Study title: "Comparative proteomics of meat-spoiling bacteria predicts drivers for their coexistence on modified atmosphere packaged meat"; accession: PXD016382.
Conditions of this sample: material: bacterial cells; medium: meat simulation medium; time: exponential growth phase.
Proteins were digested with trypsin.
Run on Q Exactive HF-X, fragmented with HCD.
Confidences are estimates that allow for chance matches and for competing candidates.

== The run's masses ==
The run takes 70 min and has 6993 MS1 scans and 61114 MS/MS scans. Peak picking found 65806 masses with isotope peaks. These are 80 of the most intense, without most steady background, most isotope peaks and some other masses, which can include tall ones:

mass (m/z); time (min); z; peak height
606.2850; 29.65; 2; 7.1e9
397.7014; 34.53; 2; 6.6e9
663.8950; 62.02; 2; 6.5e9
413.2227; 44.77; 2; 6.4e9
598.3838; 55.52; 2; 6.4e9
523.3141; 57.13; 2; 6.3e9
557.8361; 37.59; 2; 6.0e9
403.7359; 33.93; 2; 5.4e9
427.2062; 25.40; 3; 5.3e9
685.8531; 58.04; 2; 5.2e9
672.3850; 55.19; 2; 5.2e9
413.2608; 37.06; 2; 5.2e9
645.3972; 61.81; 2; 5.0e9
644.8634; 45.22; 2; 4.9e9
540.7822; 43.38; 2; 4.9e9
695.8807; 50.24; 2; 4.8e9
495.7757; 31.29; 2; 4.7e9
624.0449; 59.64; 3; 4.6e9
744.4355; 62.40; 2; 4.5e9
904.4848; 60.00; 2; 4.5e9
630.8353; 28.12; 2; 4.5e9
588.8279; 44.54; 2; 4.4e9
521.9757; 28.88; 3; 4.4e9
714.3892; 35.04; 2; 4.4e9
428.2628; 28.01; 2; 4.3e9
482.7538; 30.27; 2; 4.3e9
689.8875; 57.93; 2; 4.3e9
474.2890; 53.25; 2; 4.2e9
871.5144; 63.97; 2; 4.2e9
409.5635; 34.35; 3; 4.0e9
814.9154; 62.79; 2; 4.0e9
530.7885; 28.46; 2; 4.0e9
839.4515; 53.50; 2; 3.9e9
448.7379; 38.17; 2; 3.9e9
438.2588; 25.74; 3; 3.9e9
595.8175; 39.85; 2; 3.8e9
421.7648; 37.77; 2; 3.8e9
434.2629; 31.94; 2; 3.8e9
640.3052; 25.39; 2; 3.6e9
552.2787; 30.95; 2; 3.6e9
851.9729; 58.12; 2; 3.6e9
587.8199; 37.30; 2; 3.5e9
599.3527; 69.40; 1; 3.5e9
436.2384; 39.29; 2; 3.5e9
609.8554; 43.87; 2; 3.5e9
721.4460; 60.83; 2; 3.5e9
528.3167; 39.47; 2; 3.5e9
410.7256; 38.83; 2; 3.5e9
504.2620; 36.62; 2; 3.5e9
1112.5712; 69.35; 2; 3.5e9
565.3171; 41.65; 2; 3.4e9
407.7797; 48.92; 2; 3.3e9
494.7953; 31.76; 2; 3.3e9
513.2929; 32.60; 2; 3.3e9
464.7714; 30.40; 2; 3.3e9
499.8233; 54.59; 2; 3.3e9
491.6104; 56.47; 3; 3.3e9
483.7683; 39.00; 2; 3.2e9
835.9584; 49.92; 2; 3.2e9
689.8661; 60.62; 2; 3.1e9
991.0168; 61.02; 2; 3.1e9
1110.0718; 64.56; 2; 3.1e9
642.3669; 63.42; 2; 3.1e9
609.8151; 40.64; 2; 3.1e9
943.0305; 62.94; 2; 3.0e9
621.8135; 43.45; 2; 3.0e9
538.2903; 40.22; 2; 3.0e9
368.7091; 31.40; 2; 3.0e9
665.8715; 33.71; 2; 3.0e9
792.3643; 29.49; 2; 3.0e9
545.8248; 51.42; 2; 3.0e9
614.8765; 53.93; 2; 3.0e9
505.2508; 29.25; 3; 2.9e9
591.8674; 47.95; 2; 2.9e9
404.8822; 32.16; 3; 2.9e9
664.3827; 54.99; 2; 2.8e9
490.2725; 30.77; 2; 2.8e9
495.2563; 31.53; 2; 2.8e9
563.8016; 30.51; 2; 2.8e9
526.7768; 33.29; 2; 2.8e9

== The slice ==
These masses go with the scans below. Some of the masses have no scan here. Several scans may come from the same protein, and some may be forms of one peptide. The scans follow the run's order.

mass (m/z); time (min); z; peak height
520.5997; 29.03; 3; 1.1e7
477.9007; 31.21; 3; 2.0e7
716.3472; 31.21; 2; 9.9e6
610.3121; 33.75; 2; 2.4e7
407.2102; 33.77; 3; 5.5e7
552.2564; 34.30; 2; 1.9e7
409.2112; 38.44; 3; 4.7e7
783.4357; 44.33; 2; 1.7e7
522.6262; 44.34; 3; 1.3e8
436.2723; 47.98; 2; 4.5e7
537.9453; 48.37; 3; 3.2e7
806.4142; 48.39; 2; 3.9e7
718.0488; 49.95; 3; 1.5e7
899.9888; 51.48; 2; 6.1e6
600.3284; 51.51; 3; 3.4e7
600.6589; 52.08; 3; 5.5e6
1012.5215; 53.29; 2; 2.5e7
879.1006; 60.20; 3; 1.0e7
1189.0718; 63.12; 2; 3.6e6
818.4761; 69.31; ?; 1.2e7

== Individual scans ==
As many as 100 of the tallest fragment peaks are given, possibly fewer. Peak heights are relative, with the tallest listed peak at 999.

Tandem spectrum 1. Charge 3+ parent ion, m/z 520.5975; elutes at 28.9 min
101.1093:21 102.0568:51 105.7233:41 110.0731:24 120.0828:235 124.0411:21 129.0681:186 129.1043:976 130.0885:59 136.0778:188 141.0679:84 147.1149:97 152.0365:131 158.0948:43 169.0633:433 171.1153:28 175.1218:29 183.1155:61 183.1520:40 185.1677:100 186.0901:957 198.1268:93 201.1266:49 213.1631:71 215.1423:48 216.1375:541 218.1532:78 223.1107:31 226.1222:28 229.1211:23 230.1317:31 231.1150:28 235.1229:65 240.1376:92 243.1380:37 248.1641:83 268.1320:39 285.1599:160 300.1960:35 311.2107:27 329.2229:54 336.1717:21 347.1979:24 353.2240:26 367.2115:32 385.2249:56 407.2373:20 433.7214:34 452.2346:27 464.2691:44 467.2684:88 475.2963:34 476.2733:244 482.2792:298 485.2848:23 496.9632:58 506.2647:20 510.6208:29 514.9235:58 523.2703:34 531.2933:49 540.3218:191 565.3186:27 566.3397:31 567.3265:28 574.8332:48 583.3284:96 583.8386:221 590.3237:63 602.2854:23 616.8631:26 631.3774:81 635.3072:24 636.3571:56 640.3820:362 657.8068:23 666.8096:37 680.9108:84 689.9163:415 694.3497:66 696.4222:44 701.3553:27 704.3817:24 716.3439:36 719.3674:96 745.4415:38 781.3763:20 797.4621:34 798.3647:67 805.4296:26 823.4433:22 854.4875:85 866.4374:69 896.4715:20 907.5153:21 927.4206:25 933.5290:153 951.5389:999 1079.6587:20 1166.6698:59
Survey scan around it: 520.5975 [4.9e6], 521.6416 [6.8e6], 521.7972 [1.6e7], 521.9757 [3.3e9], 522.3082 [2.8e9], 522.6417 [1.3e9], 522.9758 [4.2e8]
Peptide: KVESSYFEDKEAK - 90%
From: Septation ring formation regulator EzrA (ezrA, A0A7Z8CXH2)
Annotated peaks: y1 = 147.11, y2 = 218.15, y3 = 347.20, y4 = 475.30, y5 = 590.32, y6 = 719.37, y7 = 866.44, y7++ = 433.72, y10++ = 602.29, y11++ = 666.81, y12++ = 716.34, b6 = 694.35, y1-H2O = 129.10, y1-NH3 = 130.09, y2-NH3 = 201.13, y6-H2O = 701.36, y11-H2O++ = 657.81, a1 = 101.11, a3 = 329.22, parent-NH3+++ = 514.92, immonium E = 102.06, immonium F = 120.08, immonium Y = 136.08

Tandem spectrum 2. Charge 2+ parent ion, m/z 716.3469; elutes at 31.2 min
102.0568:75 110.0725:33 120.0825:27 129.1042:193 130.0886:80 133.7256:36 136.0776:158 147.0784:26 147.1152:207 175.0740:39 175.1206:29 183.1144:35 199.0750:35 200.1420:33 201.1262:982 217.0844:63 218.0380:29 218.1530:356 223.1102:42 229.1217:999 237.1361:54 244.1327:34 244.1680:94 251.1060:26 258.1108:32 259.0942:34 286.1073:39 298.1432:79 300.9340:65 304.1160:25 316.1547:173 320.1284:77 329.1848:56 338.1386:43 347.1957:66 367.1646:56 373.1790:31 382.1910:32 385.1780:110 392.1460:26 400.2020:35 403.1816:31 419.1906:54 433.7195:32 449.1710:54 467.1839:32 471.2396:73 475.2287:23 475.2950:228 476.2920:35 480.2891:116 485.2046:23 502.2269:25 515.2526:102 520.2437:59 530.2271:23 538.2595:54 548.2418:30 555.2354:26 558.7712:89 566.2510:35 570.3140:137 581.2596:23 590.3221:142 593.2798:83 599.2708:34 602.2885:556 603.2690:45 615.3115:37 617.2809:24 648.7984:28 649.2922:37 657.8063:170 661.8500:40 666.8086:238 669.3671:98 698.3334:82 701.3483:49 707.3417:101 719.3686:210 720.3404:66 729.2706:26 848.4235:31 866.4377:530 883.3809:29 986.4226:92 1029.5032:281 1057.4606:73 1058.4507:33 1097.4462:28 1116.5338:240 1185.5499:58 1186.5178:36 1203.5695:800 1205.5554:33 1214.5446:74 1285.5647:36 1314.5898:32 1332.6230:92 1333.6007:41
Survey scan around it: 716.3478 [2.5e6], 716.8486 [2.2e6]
Against scan 1, this peptide measures about 128.09 Da lighter. Shared peaks include scan 1's y3, y4, y5, y6, y7, y7++, y10++ and y11++. Shifted by that mass: that scan's b6 to 566.25 (b5 here).
Peptide: VESSYFEDKEAK - 99%
From: Septation ring formation regulator EzrA (ezrA, A0A7Z8CXH2)
Annotated peaks: y1 = 147.12, y2 = 218.15, y3 = 347.20, y4 = 475.30, y5 = 590.32, y6 = 719.37, y7 = 866.44, y7++ = 433.72, y8 = 1029.50, y8++ = 515.25, y9 = 1116.53, y9++ = 558.77, y10 = 1203.57, y10++ = 602.29, y11 = 1332.62, y11++ = 666.81, b2 = 229.12, b3 = 316.15, b4 = 403.18, b5 = 566.25, b10 = 1214.54, b11 = 1285.56, y1-H2O = 129.10, y1-NH3 = 130.09, y2-H2O = 200.14, y3-H2O = 329.18, y6-H2O = 701.35, y7-H2O = 848.42, y10-H2O = 1185.55, y10-H2O++ = 593.28, y11-H2O = 1314.59, y11-H2O++ = 657.81, b3-H2O = 298.14, b4-H2O = 385.18, b5-H2O = 548.24, a2 = 201.13, a5 = 538.26, parent-H2O++ = 707.34, internal SS-CO = 147.08, internal SS = 175.07, internal ES-H2O = 199.08, internal ES = 217.08, internal SY-CO = 223.11, internal DK = 244.13, internal SY = 251.11, internal ESS-H2O = 286.11, internal ESS = 304.12, internal SSY-H2O = 320.13, internal SSY = 338.14, internal EDK = 373.18, internal ESSY = 467.18, internal FEDK = 520.24, immonium E = 102.06, immonium F = 120.08, immonium Y = 136.08

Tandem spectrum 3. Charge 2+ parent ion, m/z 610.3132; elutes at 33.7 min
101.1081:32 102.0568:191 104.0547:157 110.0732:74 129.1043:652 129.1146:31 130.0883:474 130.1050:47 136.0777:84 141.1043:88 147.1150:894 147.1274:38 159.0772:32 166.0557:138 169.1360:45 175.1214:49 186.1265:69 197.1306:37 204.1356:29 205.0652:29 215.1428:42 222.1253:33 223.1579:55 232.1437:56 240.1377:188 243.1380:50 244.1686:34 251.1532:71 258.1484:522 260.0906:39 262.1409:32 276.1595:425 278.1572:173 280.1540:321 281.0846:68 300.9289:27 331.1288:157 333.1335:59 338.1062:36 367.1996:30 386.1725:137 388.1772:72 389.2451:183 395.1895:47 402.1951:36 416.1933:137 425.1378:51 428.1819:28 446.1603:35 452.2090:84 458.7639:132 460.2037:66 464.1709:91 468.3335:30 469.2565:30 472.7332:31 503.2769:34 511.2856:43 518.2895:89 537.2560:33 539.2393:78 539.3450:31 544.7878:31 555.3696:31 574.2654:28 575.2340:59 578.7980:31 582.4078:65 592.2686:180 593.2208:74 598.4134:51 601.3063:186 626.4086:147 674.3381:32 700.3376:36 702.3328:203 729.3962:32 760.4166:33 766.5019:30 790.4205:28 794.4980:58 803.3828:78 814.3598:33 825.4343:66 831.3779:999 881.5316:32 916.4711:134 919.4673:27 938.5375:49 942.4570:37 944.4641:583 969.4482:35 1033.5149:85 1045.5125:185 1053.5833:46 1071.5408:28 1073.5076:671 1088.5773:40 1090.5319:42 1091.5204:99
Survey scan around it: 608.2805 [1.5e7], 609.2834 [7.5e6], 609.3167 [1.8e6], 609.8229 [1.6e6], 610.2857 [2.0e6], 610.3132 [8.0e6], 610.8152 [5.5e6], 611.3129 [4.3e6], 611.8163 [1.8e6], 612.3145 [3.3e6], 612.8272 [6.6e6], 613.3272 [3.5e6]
Peptide: MGDRLEEIEK - 99%
From: Septation ring formation regulator EzrA (ezrA, A0A7Z8CXH2)
Annotated peaks: y1 = 147.12, y2 = 276.16, y3 = 389.25, y4 = 518.29, y6 = 760.42, y7++ = 458.76, y9 = 1088.58, y9++ = 544.79, b4 = 460.20, b6 = 702.33, b7 = 831.38, b7++ = 416.19, b8 = 944.46, b8++ = 472.73, b9 = 1073.51, b9++ = 537.26, y1-H2O = 129.10, y1-NH3 = 130.09, y2-H2O = 258.15, y9-NH3 = 1071.54, a6 = 674.34, a7 = 803.38, a8 = 916.47, a9 = 1045.51, parent-H2O++ = 601.31, internal LE-CO = 215.14, internal LE = 243.14, immonium K = 101.11, immonium E = 102.06, immonium M = 104.05, immonium R = 129.11

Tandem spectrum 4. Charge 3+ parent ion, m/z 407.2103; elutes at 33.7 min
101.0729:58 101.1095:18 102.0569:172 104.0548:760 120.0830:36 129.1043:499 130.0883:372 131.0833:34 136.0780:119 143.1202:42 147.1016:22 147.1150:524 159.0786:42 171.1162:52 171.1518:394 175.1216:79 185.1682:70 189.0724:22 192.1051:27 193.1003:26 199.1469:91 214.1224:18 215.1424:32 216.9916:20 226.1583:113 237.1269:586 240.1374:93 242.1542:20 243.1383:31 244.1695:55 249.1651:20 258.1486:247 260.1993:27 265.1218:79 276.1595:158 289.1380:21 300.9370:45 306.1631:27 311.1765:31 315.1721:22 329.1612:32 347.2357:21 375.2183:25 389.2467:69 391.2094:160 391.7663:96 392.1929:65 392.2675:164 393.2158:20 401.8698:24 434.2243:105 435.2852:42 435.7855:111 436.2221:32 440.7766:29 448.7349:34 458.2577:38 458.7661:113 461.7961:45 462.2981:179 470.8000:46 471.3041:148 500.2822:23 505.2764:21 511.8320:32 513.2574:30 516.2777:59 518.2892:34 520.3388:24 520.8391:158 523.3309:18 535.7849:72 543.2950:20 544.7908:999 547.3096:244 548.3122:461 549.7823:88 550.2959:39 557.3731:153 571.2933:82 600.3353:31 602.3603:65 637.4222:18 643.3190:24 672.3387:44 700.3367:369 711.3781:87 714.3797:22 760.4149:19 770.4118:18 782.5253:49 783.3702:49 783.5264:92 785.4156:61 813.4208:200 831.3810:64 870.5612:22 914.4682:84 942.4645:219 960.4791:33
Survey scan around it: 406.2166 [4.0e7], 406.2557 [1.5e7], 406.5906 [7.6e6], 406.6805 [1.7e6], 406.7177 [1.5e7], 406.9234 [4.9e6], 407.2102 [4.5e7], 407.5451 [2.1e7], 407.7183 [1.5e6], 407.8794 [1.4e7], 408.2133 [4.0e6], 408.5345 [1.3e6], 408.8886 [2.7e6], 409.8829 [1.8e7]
Same neutral mass as scan 3, at another charge and at about the same time. Shared peaks include scan 3's b7, y1, y2, y3, y4, y6, y7++ and y9++.
Peptide: MGDRLEEIEK - 99%
From: Septation ring formation regulator EzrA (ezrA, A0A7Z8CXH2)
Annotated peaks: y1 = 147.12, y2 = 276.16, y3 = 389.25, y4 = 518.29, y6 = 760.41, y7++ = 458.77, y8++ = 516.28, y9++ = 544.79, b2 = 189.07, b7 = 831.38, y1-H2O = 129.10, y1-NH3 = 130.09, y2-H2O = 258.15, y4-H2O = 500.28, y9-H2O++ = 535.78, internal GDR = 329.16, immonium K = 101.11, immonium E = 102.06, immonium M = 104.05

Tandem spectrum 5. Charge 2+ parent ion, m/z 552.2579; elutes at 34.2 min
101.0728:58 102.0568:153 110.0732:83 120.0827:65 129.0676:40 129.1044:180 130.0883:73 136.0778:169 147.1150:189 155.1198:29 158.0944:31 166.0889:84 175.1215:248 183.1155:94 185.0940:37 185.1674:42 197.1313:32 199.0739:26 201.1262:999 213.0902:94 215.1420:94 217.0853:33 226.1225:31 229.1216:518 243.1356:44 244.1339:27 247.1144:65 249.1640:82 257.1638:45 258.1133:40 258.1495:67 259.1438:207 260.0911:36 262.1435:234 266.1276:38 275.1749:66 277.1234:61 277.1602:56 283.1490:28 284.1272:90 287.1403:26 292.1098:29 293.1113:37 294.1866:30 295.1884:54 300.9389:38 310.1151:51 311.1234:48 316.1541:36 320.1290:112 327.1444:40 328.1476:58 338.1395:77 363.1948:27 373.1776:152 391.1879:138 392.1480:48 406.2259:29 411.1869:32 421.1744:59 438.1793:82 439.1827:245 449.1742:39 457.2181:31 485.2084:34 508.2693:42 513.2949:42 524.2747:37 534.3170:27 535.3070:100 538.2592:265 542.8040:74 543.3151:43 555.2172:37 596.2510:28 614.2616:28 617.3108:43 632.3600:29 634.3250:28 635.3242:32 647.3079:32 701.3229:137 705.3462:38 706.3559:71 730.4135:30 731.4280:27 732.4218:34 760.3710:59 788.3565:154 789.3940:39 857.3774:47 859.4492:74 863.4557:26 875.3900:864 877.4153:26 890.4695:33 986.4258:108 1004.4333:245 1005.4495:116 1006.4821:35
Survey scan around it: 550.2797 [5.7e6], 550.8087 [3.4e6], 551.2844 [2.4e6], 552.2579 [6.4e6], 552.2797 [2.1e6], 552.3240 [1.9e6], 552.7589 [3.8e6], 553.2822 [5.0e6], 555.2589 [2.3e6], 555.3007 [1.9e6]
Relative to scan 2, the neutral mass is about 328.18 Da lighter. The peaks in common include that scan's b2, b3 and y1. Shifted by that mass: scan 2's y5 to 262.14 (y2 here), y6 to 391.19 (y3 here), y7 to 538.26 (y4 here), y8 to 701.32 (y5 here), y9 to 788.36 (y6 here).
Peptide: VESSYFEDK - 99%
From: Septation ring formation regulator EzrA (ezrA, A0A7Z8CXH2)
Annotated peaks: y1 = 147.12, y2 = 262.14, y3 = 391.19, y4 = 538.26, y5 = 701.32, y6 = 788.36, y7 = 875.39, y8 = 1004.43, b2 = 229.12, b3 = 316.15, y1-H2O = 129.10, y1-NH3 = 130.09, y2-H2O = 244.13, y3-H2O = 373.18, y7-H2O = 857.38, y8-H2O = 986.43, a2 = 201.13, internal ES-H2O = 199.07, internal ES = 217.09, internal FE = 277.12, internal SSY-H2O = 320.13, internal SSY = 338.14, internal FED = 392.15, internal SSYF = 485.21, internal YFED = 555.22, immonium E = 102.06, immonium F = 120.08, immonium Y = 136.08

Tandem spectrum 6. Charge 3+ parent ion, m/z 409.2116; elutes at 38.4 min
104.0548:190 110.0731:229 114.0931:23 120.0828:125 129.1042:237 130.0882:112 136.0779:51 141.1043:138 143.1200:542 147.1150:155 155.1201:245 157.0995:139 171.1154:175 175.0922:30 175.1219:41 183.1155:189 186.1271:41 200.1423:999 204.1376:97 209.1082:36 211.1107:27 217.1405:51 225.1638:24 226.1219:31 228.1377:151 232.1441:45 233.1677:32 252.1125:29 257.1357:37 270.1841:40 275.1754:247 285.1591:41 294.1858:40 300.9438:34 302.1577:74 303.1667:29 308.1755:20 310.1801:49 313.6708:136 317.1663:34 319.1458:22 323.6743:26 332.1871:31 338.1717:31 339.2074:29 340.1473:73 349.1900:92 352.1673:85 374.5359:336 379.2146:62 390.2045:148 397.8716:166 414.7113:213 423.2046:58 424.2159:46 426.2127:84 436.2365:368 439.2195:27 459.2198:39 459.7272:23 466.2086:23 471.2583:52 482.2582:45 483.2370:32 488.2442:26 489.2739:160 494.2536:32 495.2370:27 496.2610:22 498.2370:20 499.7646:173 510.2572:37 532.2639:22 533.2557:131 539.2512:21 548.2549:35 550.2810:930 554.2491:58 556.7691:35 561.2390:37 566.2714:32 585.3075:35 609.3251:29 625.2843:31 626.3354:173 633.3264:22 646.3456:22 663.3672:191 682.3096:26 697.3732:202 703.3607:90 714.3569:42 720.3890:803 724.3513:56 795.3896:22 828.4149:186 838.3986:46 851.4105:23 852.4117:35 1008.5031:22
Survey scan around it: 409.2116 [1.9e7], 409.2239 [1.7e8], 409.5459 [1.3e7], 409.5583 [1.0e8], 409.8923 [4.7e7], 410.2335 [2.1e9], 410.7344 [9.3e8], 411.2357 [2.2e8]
Peptide: LFNHEFQYK - 90%
From: Septation ring formation regulator EzrA (ezrA, A0A7Z8CXH2)
Annotated peaks: y1 = 147.12, y2 = 310.18, y4 = 585.31, y5 = 714.36, y6 = 851.41, y6++ = 426.21, y7++ = 483.24, y8++ = 556.77, y1-H2O = 129.10, y1-NH3 = 130.09, y3-NH3++ = 211.11, y8-NH3++ = 548.25, b4-H2O = 494.25, b4-NH3 = 495.24, a2 = 233.17, immonium H = 110.07, immonium F = 120.08, immonium Y = 136.08
Likely interfering peptide: NIGIMAHVDAGK, 3+, precursor 409.22. Ions: y2 = 204.14, b2 = 228.14, y3 = 275.18, b3 = 285.16, y4 = 390.20, y5 = 489.27, y6 = 626.34, y7 = 697.37, y8 = 828.41

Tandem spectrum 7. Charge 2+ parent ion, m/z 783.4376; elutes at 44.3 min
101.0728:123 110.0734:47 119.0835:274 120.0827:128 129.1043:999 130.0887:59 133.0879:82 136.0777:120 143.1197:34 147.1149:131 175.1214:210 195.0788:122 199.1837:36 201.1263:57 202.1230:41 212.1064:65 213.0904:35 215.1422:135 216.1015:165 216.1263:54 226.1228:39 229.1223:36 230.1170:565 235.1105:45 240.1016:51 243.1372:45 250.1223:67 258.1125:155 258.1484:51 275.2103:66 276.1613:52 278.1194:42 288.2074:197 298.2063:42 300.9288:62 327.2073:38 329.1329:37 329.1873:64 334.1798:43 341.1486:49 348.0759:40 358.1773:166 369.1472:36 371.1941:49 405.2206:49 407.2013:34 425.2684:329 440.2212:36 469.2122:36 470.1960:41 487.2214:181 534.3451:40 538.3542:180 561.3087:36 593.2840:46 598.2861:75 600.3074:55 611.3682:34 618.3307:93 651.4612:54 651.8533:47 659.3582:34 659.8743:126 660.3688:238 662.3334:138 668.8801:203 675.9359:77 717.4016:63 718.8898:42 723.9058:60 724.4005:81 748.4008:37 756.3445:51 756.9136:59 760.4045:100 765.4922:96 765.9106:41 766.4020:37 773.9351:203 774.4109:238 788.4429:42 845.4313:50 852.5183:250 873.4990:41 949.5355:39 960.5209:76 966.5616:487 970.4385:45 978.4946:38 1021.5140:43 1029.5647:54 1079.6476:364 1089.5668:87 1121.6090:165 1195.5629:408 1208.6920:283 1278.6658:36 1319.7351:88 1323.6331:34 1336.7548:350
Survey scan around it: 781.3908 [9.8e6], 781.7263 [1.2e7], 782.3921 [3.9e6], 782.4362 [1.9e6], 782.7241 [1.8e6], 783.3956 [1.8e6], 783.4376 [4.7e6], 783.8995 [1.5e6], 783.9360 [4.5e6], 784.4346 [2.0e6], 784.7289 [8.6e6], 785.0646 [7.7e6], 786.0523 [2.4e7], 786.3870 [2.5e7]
Peptide: TQQELNSNLLHLR - 99%
From: Septation ring formation regulator EzrA (ezrA, A0A7Z8CXH2)
Annotated peaks: y1 = 175.12, y2 = 288.21, y3 = 425.27, y4 = 538.35, y7 = 852.52, y8 = 966.56, y9 = 1079.65, y10 = 1208.69, y11 = 1336.75, y11++ = 668.88, b2 = 230.12, b3 = 358.18, b4 = 487.22, b5 = 600.31, b11 = 1278.67, y8-NH3 = 949.54, y11-NH3 = 1319.74, y11-H2O++ = 659.87, y11-NH3++ = 660.37, y12-H2O++ = 723.91, y12-NH3++ = 724.40, b2-H2O = 212.11, b2-NH3 = 213.09, b3-NH3 = 341.15, b4-H2O = 469.21, b4-NH3 = 470.20, a2 = 202.12, internal QE-H2O = 240.10, internal QE = 258.11, immonium Q = 101.07, immonium H = 110.07
Likely interfering peptide: EIKPQVDYWMEK, 2+, precursor 783.40. Ions: y1 = 147.11, b2 = 243.14, y2 = 276.16, y3 = 407.20, y4 = 593.28, y5 = 756.34, y9 = 1195.56

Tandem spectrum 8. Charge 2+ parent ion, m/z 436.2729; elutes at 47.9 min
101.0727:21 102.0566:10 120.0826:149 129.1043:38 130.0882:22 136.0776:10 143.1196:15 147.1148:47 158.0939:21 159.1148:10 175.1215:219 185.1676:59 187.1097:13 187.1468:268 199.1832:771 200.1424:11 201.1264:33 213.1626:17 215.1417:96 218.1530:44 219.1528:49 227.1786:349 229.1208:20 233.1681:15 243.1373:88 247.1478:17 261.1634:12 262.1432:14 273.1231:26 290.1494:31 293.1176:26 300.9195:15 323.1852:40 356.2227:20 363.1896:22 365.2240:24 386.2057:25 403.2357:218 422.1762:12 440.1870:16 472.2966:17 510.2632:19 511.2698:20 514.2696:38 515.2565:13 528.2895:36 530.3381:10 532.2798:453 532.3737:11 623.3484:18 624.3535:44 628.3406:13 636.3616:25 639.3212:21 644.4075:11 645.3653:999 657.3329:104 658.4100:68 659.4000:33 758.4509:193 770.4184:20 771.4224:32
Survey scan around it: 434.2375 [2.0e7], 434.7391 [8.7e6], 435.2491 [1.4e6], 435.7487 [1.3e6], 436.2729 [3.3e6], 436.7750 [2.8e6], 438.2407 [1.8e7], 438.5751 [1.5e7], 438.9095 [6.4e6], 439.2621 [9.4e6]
Peptide: LLIEIDR - 99%
From: Septation ring formation regulator EzrA (ezrA, A0A7Z8CXH2)
Annotated peaks: y1 = 175.12, y2 = 290.15, y3 = 403.24, y4 = 532.28, y5 = 645.37, y5++ = 323.19, y6 = 758.45, b2 = 227.18, y1-NH3 = 158.09, y2-NH3 = 273.12, y3-NH3 = 386.21, y4-H2O = 514.27, y4-NH3 = 515.26, y5-NH3 = 628.34, a2 = 199.18, internal ID-CO = 201.13, internal ID = 229.12, internal IE = 243.14, internal LIE = 356.22, immonium E = 102.06
Likely interfering peptide: TLEYFAK, 2+, precursor 436.24. Ions: y1 = 147.11, b2 = 215.14, y2 = 218.15, y3 = 365.22, y4 = 528.29, y5 = 657.33, y6 = 770.42

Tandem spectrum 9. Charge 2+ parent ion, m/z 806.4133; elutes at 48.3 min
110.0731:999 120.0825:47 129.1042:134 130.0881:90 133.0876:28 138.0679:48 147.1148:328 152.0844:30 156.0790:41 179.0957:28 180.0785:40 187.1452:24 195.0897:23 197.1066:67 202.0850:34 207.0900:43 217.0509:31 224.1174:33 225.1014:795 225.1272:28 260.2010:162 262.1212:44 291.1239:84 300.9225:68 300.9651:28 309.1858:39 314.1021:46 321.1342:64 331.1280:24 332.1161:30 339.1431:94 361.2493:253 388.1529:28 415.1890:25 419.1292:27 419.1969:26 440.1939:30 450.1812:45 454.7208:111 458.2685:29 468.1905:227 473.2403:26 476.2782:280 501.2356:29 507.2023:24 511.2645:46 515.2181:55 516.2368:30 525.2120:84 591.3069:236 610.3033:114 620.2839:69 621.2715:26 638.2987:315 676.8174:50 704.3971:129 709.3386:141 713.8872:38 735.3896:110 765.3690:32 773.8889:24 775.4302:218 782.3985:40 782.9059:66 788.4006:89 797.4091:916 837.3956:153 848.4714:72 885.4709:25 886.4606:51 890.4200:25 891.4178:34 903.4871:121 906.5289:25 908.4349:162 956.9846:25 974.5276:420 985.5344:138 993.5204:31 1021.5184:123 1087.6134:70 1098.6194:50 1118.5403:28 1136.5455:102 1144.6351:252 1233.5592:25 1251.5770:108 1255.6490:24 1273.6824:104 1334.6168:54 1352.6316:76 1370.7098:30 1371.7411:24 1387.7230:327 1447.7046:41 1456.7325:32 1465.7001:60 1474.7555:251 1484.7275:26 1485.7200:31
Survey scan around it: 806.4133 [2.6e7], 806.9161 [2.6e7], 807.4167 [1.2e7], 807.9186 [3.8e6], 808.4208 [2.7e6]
Peptide: HSNEGIAQAIDDTLK - 99%
From: Septation ring formation regulator EzrA (ezrA, A0A7Z8CXH2)
Annotated peaks: y1 = 147.11, y2 = 260.20, y3 = 361.25, y4 = 476.28, y5 = 591.31, y6 = 704.40, y7 = 775.43, y8 = 903.49, y9 = 974.53, y10 = 1087.61, y11 = 1144.64, y12 = 1273.68, y13 = 1387.72, y14 = 1474.76, b2 = 225.10, b3 = 339.14, b4 = 468.19, b5 = 525.21, b6 = 638.30, b7 = 709.34, b8 = 837.40, b9 = 908.43, b9++ = 454.72, b10 = 1021.52, b10++ = 511.26, b11 = 1136.55, b12 = 1251.58, b13 = 1352.63, b13++ = 676.82, b14 = 1465.70, y1-H2O = 129.10, y1-NH3 = 130.09, y4-H2O = 458.27, y8-NH3 = 886.46, y13-NH3 = 1370.71, b2-H2O = 207.09, b3-H2O = 321.13, b4-H2O = 450.18, b5-H2O = 507.20, b6-H2O = 620.28, b6-NH3 = 621.27, b9-H2O = 890.42, b11-H2O = 1118.54, b12-H2O = 1233.56, b13-H2O = 1334.62, b14-H2O = 1447.70, a2 = 197.11, a4 = 440.19, a6 = 610.30, a10 = 993.52, parent-H2O++ = 797.41, internal SN = 202.09, internal DDT-H2O = 314.10, internal SNE = 331.13, internal DDT = 332.12, internal SNEG = 388.15, internal AIDD = 415.19, immonium H = 110.07
Likely interfering peptide: ADEQAIHIFGENLR, 2+, precursor 806.92. Ions: b5 = 515.22, y6 = 735.39, y7 = 848.47, y8 = 985.53, y9 = 1098.62

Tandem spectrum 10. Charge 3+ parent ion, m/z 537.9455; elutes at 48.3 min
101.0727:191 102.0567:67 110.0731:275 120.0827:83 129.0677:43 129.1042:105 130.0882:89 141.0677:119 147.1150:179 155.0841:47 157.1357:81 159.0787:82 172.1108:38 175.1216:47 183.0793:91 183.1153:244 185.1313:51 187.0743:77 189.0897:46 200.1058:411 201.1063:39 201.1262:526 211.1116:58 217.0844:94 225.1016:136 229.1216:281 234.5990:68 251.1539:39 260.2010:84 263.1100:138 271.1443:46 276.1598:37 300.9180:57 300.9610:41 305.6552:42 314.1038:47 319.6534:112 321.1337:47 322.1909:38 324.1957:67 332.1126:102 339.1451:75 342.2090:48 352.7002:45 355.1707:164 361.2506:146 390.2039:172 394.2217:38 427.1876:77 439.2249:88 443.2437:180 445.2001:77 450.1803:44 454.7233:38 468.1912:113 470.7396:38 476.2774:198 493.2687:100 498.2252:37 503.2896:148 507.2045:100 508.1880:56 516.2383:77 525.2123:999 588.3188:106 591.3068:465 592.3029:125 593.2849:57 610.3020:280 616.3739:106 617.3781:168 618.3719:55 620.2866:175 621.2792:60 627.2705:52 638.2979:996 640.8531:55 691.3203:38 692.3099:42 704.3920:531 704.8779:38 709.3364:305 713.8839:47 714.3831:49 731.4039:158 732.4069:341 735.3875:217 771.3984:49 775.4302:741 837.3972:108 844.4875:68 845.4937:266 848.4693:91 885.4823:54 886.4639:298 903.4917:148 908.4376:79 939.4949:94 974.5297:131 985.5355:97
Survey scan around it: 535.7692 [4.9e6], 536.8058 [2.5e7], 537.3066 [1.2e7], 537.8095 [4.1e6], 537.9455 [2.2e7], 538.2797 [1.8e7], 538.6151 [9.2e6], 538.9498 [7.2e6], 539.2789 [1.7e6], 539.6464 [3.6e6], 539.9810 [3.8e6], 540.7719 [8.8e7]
Same neutral mass as scan 9, in a different charge state and at about the same time. The peaks in common include scan 9's y2, y3, y4, y5, y6, y7, y8 and y9.
Peptide: HSNEGIAQAIDDTLK - 99%
From: Septation ring formation regulator EzrA (ezrA, A0A7Z8CXH2)
Annotated peaks: y1 = 147.12, y2 = 260.20, y3 = 361.25, y4 = 476.28, y5 = 591.31, y6 = 704.39, y6++ = 352.70, y7 = 775.43, y8 = 903.49, y9 = 974.53, b2 = 225.10, b3 = 339.15, b4 = 468.19, b4++ = 234.60, b5 = 525.21, b5++ = 263.11, b6 = 638.30, b6++ = 319.65, b7 = 709.34, b7++ = 355.17, b8 = 837.40, b9 = 908.44, b9++ = 454.72, y1-H2O = 129.10, y1-NH3 = 130.09, y8-H2O = 885.48, y8-NH3 = 886.46, y8-H2O++ = 443.24, b3-H2O = 321.13, b4-H2O = 450.18, b5-H2O = 507.20, b5-NH3 = 508.19, b6-H2O = 620.29, b7-H2O = 691.32, b7-NH3 = 692.31, a6 = 610.30, internal IA-CO = 157.14, internal AQ-CO = 172.11, internal IA = 185.13, internal DT-CO = 189.09, internal AQ = 200.11, internal ID-CO = 201.13, internal DT = 217.08, internal ID = 229.12, internal AQA = 271.14, internal DDT-H2O = 314.10, internal DDT = 332.11, internal IDDT = 445.20, immonium Q = 101.07, immonium E = 102.06, immonium H = 110.07
Likely interfering peptide: ADEQAIHIFGENLR, 3+, precursor 538.28. Ions: y1 = 175.12, b2 = 187.07, y5 = 588.32, y6 = 735.39, y7 = 848.47, y8 = 985.54

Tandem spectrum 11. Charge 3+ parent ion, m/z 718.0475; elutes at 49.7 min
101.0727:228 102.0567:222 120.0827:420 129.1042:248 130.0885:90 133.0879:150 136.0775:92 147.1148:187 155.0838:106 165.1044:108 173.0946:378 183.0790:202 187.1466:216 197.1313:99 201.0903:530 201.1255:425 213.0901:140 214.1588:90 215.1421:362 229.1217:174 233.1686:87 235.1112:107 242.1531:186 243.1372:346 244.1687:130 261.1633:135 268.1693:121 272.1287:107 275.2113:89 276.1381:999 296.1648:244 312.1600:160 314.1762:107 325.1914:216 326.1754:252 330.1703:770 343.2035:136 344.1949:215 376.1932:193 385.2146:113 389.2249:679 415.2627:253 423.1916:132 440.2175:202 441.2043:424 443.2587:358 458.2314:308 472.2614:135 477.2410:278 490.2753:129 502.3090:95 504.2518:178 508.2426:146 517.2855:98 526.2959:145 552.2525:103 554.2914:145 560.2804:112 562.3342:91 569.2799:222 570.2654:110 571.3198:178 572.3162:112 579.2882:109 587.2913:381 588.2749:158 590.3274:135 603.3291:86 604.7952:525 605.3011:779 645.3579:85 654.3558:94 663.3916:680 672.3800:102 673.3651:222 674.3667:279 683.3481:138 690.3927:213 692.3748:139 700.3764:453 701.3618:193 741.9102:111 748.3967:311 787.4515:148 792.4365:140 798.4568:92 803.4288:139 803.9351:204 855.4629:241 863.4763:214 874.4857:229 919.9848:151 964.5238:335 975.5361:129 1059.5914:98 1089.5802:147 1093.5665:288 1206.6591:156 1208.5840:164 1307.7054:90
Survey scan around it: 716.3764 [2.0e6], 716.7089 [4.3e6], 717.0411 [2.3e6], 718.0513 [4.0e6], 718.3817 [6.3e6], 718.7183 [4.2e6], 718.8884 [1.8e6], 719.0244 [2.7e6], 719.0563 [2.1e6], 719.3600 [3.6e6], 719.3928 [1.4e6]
Peptide: EALETISTTLETAEPGAYKK - 99%
From: Septation ring formation regulator EzrA (ezrA, A0A7Z8CXH2)
Annotated peaks: y1 = 147.11, y2 = 275.21, y6 = 663.39, y7 = 792.44, y8 = 863.48, y9 = 964.52, y10 = 1093.57, y11 = 1206.66, y12 = 1307.71, y12++ = 654.36, y14++ = 748.40, y16++ = 855.46, y17++ = 919.98, b2 = 201.09, b3 = 314.18, y1-H2O = 129.10, y1-NH3 = 130.09, b2-H2O = 183.08, b3-H2O = 296.16, a1 = 102.06, a2 = 173.09, internal PGAYK = 517.29, immonium Y = 136.08
Likely interfering peptide: FSLNTSIANINSR, 2+, precursor 718.89. Ions: b2 = 235.11, y5 = 603.33, y6 = 674.37, y7 = 787.45, y8 = 874.49, y9 = 975.54, y10 = 1089.58

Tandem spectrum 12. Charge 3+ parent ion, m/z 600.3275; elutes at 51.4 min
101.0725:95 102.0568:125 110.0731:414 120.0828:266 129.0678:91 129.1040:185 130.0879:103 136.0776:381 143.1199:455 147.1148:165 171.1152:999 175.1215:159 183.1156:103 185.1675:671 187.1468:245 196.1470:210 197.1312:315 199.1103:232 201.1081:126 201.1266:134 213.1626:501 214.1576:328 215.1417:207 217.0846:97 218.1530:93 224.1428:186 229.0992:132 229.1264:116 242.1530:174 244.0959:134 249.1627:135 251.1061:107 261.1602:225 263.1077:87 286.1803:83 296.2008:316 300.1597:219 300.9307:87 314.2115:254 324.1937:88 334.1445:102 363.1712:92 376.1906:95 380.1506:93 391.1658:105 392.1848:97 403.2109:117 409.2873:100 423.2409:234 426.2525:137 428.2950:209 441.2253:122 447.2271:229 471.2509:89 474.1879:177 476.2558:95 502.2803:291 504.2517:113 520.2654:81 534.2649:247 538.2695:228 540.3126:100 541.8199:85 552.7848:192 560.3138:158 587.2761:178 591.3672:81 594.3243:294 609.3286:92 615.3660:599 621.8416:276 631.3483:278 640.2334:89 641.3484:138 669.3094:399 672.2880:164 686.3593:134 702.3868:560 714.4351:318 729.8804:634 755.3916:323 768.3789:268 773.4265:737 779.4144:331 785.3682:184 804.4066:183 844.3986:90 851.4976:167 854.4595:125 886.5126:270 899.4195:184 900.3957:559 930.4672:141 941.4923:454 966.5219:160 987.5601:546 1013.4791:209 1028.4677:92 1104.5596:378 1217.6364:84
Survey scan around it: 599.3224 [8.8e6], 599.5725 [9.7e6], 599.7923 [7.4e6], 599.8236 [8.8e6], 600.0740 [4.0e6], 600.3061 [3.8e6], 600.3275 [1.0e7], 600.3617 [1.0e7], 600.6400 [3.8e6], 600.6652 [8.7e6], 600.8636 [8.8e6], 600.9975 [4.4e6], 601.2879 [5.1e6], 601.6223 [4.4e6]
Peptide: QLVSEYLDHVIVNNR - 99%
From: Septation ring formation regulator EzrA (ezrA, A0A7Z8CXH2)
Annotated peaks: y1 = 175.12, y3 = 403.21, y4 = 502.28, y5 = 615.37, y6 = 714.44, y7 = 851.50, y7++ = 426.25, y8 = 966.52, y9++ = 540.31, y10++ = 621.84, y11++ = 686.36, y12++ = 729.88, y13++ = 779.41, b2 = 242.15, b2-H2O = 224.14, b3-NH3 = 324.19, b8-H2O = 930.47, b9-H2O++ = 534.26, a1 = 101.07, a2 = 214.16, parent-H2O+++ = 594.32, internal SEY = 380.15, internal YLD = 392.18, immonium E = 102.06, immonium H = 110.07, immonium Y = 136.08
Likely interfering peptide: VLTLAAALNEGK, 2+, precursor 600.36. Ions: y1 = 147.11, b2 = 213.16, b3 = 314.21, y4 = 447.23, y5 = 560.31, y6 = 631.35, y7 = 702.39, y8 = 773.43, y9 = 886.51, y10 = 987.56

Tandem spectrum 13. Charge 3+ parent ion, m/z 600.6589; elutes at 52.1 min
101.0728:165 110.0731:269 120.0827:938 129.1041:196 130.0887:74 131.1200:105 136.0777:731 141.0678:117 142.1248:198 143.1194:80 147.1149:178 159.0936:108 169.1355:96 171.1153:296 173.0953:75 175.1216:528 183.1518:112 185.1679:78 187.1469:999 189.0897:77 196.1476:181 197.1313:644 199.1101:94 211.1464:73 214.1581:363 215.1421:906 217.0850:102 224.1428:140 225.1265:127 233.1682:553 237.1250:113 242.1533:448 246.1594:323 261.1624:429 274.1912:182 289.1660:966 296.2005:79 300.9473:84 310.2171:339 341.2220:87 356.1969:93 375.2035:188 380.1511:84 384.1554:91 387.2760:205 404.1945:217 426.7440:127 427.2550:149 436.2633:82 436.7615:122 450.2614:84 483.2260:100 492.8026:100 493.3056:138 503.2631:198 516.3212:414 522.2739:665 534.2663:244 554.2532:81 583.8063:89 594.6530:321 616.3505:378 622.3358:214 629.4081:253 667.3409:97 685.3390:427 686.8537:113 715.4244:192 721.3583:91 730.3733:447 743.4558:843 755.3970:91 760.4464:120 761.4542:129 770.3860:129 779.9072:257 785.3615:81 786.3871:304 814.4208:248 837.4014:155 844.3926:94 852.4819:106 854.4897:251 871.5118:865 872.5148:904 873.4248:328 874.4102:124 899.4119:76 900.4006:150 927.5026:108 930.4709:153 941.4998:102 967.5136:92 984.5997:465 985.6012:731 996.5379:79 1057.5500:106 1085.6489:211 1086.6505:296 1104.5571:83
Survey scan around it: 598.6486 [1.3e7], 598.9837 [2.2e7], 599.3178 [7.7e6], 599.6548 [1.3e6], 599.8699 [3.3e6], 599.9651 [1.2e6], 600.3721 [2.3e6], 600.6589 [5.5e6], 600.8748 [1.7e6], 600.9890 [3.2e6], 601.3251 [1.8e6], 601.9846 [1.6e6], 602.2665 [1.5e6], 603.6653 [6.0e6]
Compared with scan 12, the neutral mass is about 0.99 Da heavier. Shared peaks include scan 12's b2 and y1. Shifted by that mass: scan 12's y3 to 404.19, y4 to 503.26, y5 to 616.35, y6 to 715.42, y7 to 852.48.
Peptide: QLVSEYLDHVIVN[Deamidated]NR - 95%
From: Septation ring formation regulator EzrA (ezrA, A0A7Z8CXH2)
Annotated peaks: y1 = 175.12, y2 = 289.17, y3 = 404.19, y4 = 503.26, y5 = 616.35, y6 = 715.42, y7 = 852.48, y7++ = 426.74, y8 = 967.51, y10++ = 622.34, y11++ = 686.85, y12++ = 730.37, y13++ = 779.91, b2 = 242.15, b3 = 341.22, b2-H2O = 224.14, b2-NH3 = 225.13, b8-H2O = 930.47, b9-H2O++ = 534.27, b10-H2O++ = 583.81, a1 = 101.07, a2 = 214.16, parent-H2O+++ = 594.65, internal SEY = 380.15, immonium H = 110.07, immonium Y = 136.08

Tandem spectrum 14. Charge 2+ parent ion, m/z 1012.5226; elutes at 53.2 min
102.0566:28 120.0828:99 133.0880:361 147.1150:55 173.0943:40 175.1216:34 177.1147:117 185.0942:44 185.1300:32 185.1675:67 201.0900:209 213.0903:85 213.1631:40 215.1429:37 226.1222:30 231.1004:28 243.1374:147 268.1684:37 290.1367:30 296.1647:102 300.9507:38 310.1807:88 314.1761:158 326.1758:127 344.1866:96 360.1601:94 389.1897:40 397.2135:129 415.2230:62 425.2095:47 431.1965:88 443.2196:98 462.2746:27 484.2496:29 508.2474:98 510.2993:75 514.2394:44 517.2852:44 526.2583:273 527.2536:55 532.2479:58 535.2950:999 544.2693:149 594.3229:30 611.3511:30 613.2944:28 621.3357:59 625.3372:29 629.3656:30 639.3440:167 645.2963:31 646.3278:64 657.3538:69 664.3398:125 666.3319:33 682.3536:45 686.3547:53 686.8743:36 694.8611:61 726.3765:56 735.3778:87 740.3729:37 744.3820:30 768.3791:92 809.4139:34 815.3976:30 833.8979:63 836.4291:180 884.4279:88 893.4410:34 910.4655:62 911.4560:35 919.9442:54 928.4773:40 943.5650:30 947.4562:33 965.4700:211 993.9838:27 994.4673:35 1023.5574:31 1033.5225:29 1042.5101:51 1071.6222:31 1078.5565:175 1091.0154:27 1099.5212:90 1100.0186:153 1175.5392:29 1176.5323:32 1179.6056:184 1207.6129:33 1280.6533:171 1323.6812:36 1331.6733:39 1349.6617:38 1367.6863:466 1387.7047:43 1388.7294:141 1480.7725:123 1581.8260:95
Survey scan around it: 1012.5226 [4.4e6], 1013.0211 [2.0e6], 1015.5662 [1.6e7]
Against scan 11, this peptide measures about 128.09 Da lighter. The peaks in common include that scan's b2, b3 and y1. Shifted by that mass: that scan's y6 to 535.30 (y5 here), y7 to 664.34 (y6 here), y8 to 735.38 (y7 here), y9 to 836.43 (y8 here), y10 to 965.47 (y9 here).
Peptide: EALETISTTLETAEPGAYK - 99%
From: Septation ring formation regulator EzrA (ezrA, A0A7Z8CXH2)
Annotated peaks: y1 = 147.12, y2 = 310.18, y5 = 535.30, y6 = 664.34, y7 = 735.38, y8 = 836.43, y9 = 965.47, y10 = 1078.56, y11 = 1179.61, y12 = 1280.65, y13 = 1367.69, y14 = 1480.77, y15 = 1581.83, b2 = 201.09, b3 = 314.18, b4 = 443.22, b5 = 544.27, b6 = 657.35, b7 = 744.38, y6-H2O = 646.33, y9-H2O = 947.46, b3-H2O = 296.16, b4-H2O = 425.21, b5-H2O = 526.26, b6-H2O = 639.34, b7-H2O = 726.38, b9-H2O = 928.48, a1 = 102.06, a2 = 173.09, a4 = 415.22, internal AL = 185.13, internal ET-H2O = 213.09, internal TI = 215.14, internal PGA = 226.12, internal ET = 231.10, internal LE = 243.14, internal STT = 290.14, internal LET-H2O = 326.18, internal LET = 344.19, internal PGAY = 389.19

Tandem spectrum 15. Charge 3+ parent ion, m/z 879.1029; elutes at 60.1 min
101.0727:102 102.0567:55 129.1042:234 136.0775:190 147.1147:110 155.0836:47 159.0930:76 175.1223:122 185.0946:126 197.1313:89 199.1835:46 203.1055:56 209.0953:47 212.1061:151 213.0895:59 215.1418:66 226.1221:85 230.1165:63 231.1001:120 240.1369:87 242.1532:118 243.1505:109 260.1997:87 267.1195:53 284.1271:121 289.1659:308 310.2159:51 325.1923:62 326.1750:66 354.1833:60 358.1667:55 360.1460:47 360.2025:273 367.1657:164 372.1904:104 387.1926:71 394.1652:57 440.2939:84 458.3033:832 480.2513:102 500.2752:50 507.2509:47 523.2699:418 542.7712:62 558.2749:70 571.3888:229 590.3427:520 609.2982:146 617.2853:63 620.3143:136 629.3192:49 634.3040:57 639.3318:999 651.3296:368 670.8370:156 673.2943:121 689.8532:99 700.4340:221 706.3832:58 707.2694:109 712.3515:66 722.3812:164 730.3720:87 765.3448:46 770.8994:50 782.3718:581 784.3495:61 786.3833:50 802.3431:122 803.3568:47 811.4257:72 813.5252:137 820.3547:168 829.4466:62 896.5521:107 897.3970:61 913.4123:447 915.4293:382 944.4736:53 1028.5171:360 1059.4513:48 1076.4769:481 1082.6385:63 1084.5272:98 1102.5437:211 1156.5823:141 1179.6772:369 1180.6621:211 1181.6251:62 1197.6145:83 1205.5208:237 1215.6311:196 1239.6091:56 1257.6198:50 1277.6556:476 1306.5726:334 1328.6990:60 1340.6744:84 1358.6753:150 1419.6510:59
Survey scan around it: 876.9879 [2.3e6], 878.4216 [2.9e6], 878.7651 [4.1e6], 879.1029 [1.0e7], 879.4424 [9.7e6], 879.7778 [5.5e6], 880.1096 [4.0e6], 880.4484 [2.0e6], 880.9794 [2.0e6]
Peptide: EKTEEIVDSALLTEYMMQYANR via the M+1 peak - 99%
From: Septation ring formation regulator EzrA (ezrA, A0A7Z8CXH2)
Annotated peaks: y1 = 175.12, y2 = 289.17, y3 = 360.20, y4 = 523.27, y5 = 651.33, y6 = 782.37, y7 = 913.41, y8 = 1076.48, y9 = 1205.52, y10 = 1306.57, y11 = 1419.65, b5 = 617.29, b6 = 730.37, b7 = 829.45, b8 = 944.47, b10 = 1102.54, b11 = 1215.63, b12 = 1328.70, y5-NH3 = 634.30, y6-NH3 = 765.34, y8-NH3 = 1059.45, b2-H2O = 240.14, b6-H2O = 712.35, b7-H2O = 811.43, b9-H2O++ = 507.25, b10-H2O = 1084.53, b10-H2O++ = 542.77, b11-H2O = 1197.61, b13-H2O++ = 706.38, b14-H2O++ = 770.90, a1 = 102.06, internal TEE = 360.15, internal DSAL = 387.19, internal TEY = 394.17, immonium Q = 101.07, immonium Y = 136.08

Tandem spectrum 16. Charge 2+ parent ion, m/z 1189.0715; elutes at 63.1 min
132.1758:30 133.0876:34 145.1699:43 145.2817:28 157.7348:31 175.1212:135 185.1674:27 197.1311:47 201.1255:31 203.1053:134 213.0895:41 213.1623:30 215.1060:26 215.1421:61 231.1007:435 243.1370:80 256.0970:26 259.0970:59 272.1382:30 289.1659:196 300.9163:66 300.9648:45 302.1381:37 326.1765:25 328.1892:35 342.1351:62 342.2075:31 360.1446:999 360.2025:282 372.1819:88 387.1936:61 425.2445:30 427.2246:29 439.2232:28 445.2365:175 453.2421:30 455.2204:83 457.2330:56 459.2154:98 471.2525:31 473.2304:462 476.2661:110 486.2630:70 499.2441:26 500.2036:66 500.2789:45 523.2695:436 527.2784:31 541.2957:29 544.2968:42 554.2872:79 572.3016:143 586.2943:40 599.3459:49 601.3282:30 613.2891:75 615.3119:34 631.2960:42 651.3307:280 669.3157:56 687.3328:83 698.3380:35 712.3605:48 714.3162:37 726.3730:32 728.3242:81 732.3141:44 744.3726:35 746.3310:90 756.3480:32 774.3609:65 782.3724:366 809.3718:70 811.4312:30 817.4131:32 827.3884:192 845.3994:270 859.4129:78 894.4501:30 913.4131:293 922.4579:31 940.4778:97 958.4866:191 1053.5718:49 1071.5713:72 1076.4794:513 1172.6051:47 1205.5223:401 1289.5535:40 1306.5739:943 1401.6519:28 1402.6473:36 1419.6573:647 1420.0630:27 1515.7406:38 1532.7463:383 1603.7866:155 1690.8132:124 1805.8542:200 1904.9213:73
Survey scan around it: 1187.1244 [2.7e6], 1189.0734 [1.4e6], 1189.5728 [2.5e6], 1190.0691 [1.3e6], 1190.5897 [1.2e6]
Peptide: TEEIVDSALLTEYMMQYANR - 99%
From: Septation ring formation regulator EzrA (ezrA, A0A7Z8CXH2)
Annotated peaks: y1 = 175.12, y2 = 289.17, y3 = 360.20, y4 = 523.27, y5 = 651.33, y6 = 782.37, y7 = 913.41, y8 = 1076.48, y9 = 1205.52, y10 = 1306.57, y11 = 1419.66, y12 = 1532.75, y13 = 1603.79, y14 = 1690.81, y15 = 1805.85, y16 = 1904.92, b2 = 231.10, b3 = 360.14, b4 = 473.23, b5 = 572.30, b6 = 687.33, b7 = 774.36, b8 = 845.40, b9 = 958.49, b10 = 1071.57, y2-NH3 = 272.14, y10-NH3 = 1289.55, y11-H2O = 1401.65, b2-H2O = 213.09, b3-H2O = 342.14, b4-H2O = 455.22, b5-H2O = 554.29, b6-H2O = 669.32, b7-H2O = 756.35, b8-H2O = 827.39, b9-H2O = 940.48, a2 = 203.11, a4 = 445.24, internal IV-CO = 185.17, internal LT-H2O = 197.13, internal IV = 213.16, internal VD = 215.11, internal LT = 215.14, internal EI = 243.14, internal EE = 259.10, internal VDS = 302.14, internal IVD = 328.19, internal EIV = 342.21, internal EEI = 372.18, internal DSAL = 387.19, internal EIVD = 457.23, internal EEIV = 471.25, y11-H2O M+1 = 1402.65

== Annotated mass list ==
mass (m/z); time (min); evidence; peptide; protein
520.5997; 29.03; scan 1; KVESSYFEDKEAK; ezrA
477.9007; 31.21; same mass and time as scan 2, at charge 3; VESSYFEDKEAK; ezrA
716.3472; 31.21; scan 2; VESSYFEDKEAK; ezrA
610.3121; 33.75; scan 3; MGDRLEEIEK; ezrA
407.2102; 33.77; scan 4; MGDRLEEIEK; ezrA
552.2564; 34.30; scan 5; VESSYFEDK; ezrA
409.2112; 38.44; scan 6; LFNHEFQYK; ezrA
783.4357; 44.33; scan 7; TQQELNSNLLHLR; ezrA
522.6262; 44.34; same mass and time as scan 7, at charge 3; TQQELNSNLLHLR; ezrA
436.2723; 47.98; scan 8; LLIEIDR; ezrA
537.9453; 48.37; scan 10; HSNEGIAQAIDDTLK; ezrA
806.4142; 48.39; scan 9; HSNEGIAQAIDDTLK; ezrA
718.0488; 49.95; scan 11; EALETISTTLETAEPGAYKK; ezrA
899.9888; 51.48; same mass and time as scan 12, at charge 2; QLVSEYLDHVIVNNR; ezrA
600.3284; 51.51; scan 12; QLVSEYLDHVIVNNR; ezrA
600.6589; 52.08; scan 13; QLVSEYLDHVIVN[Deamidated]NR; ezrA
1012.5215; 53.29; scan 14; EALETISTTLETAEPGAYK; ezrA
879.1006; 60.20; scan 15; EKTEEIVDSALLTEYMMQYANR via the M+1 peak; ezrA
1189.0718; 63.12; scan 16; TEEIVDSALLTEYMMQYANR; ezrA
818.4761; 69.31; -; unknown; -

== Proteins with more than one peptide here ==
- Scans 1, 2, 3, 4, 5, 6, 7, 8, 9, 10, 11, 12, 13, 14, 15 and 16: 13 peptides of Septation ring formation regulator EzrA (ezrA, A0A7Z8CXH2). These scans cover residues 314-328, 330-336, 389-411, 491-512 and 515-570 of its 571 residues.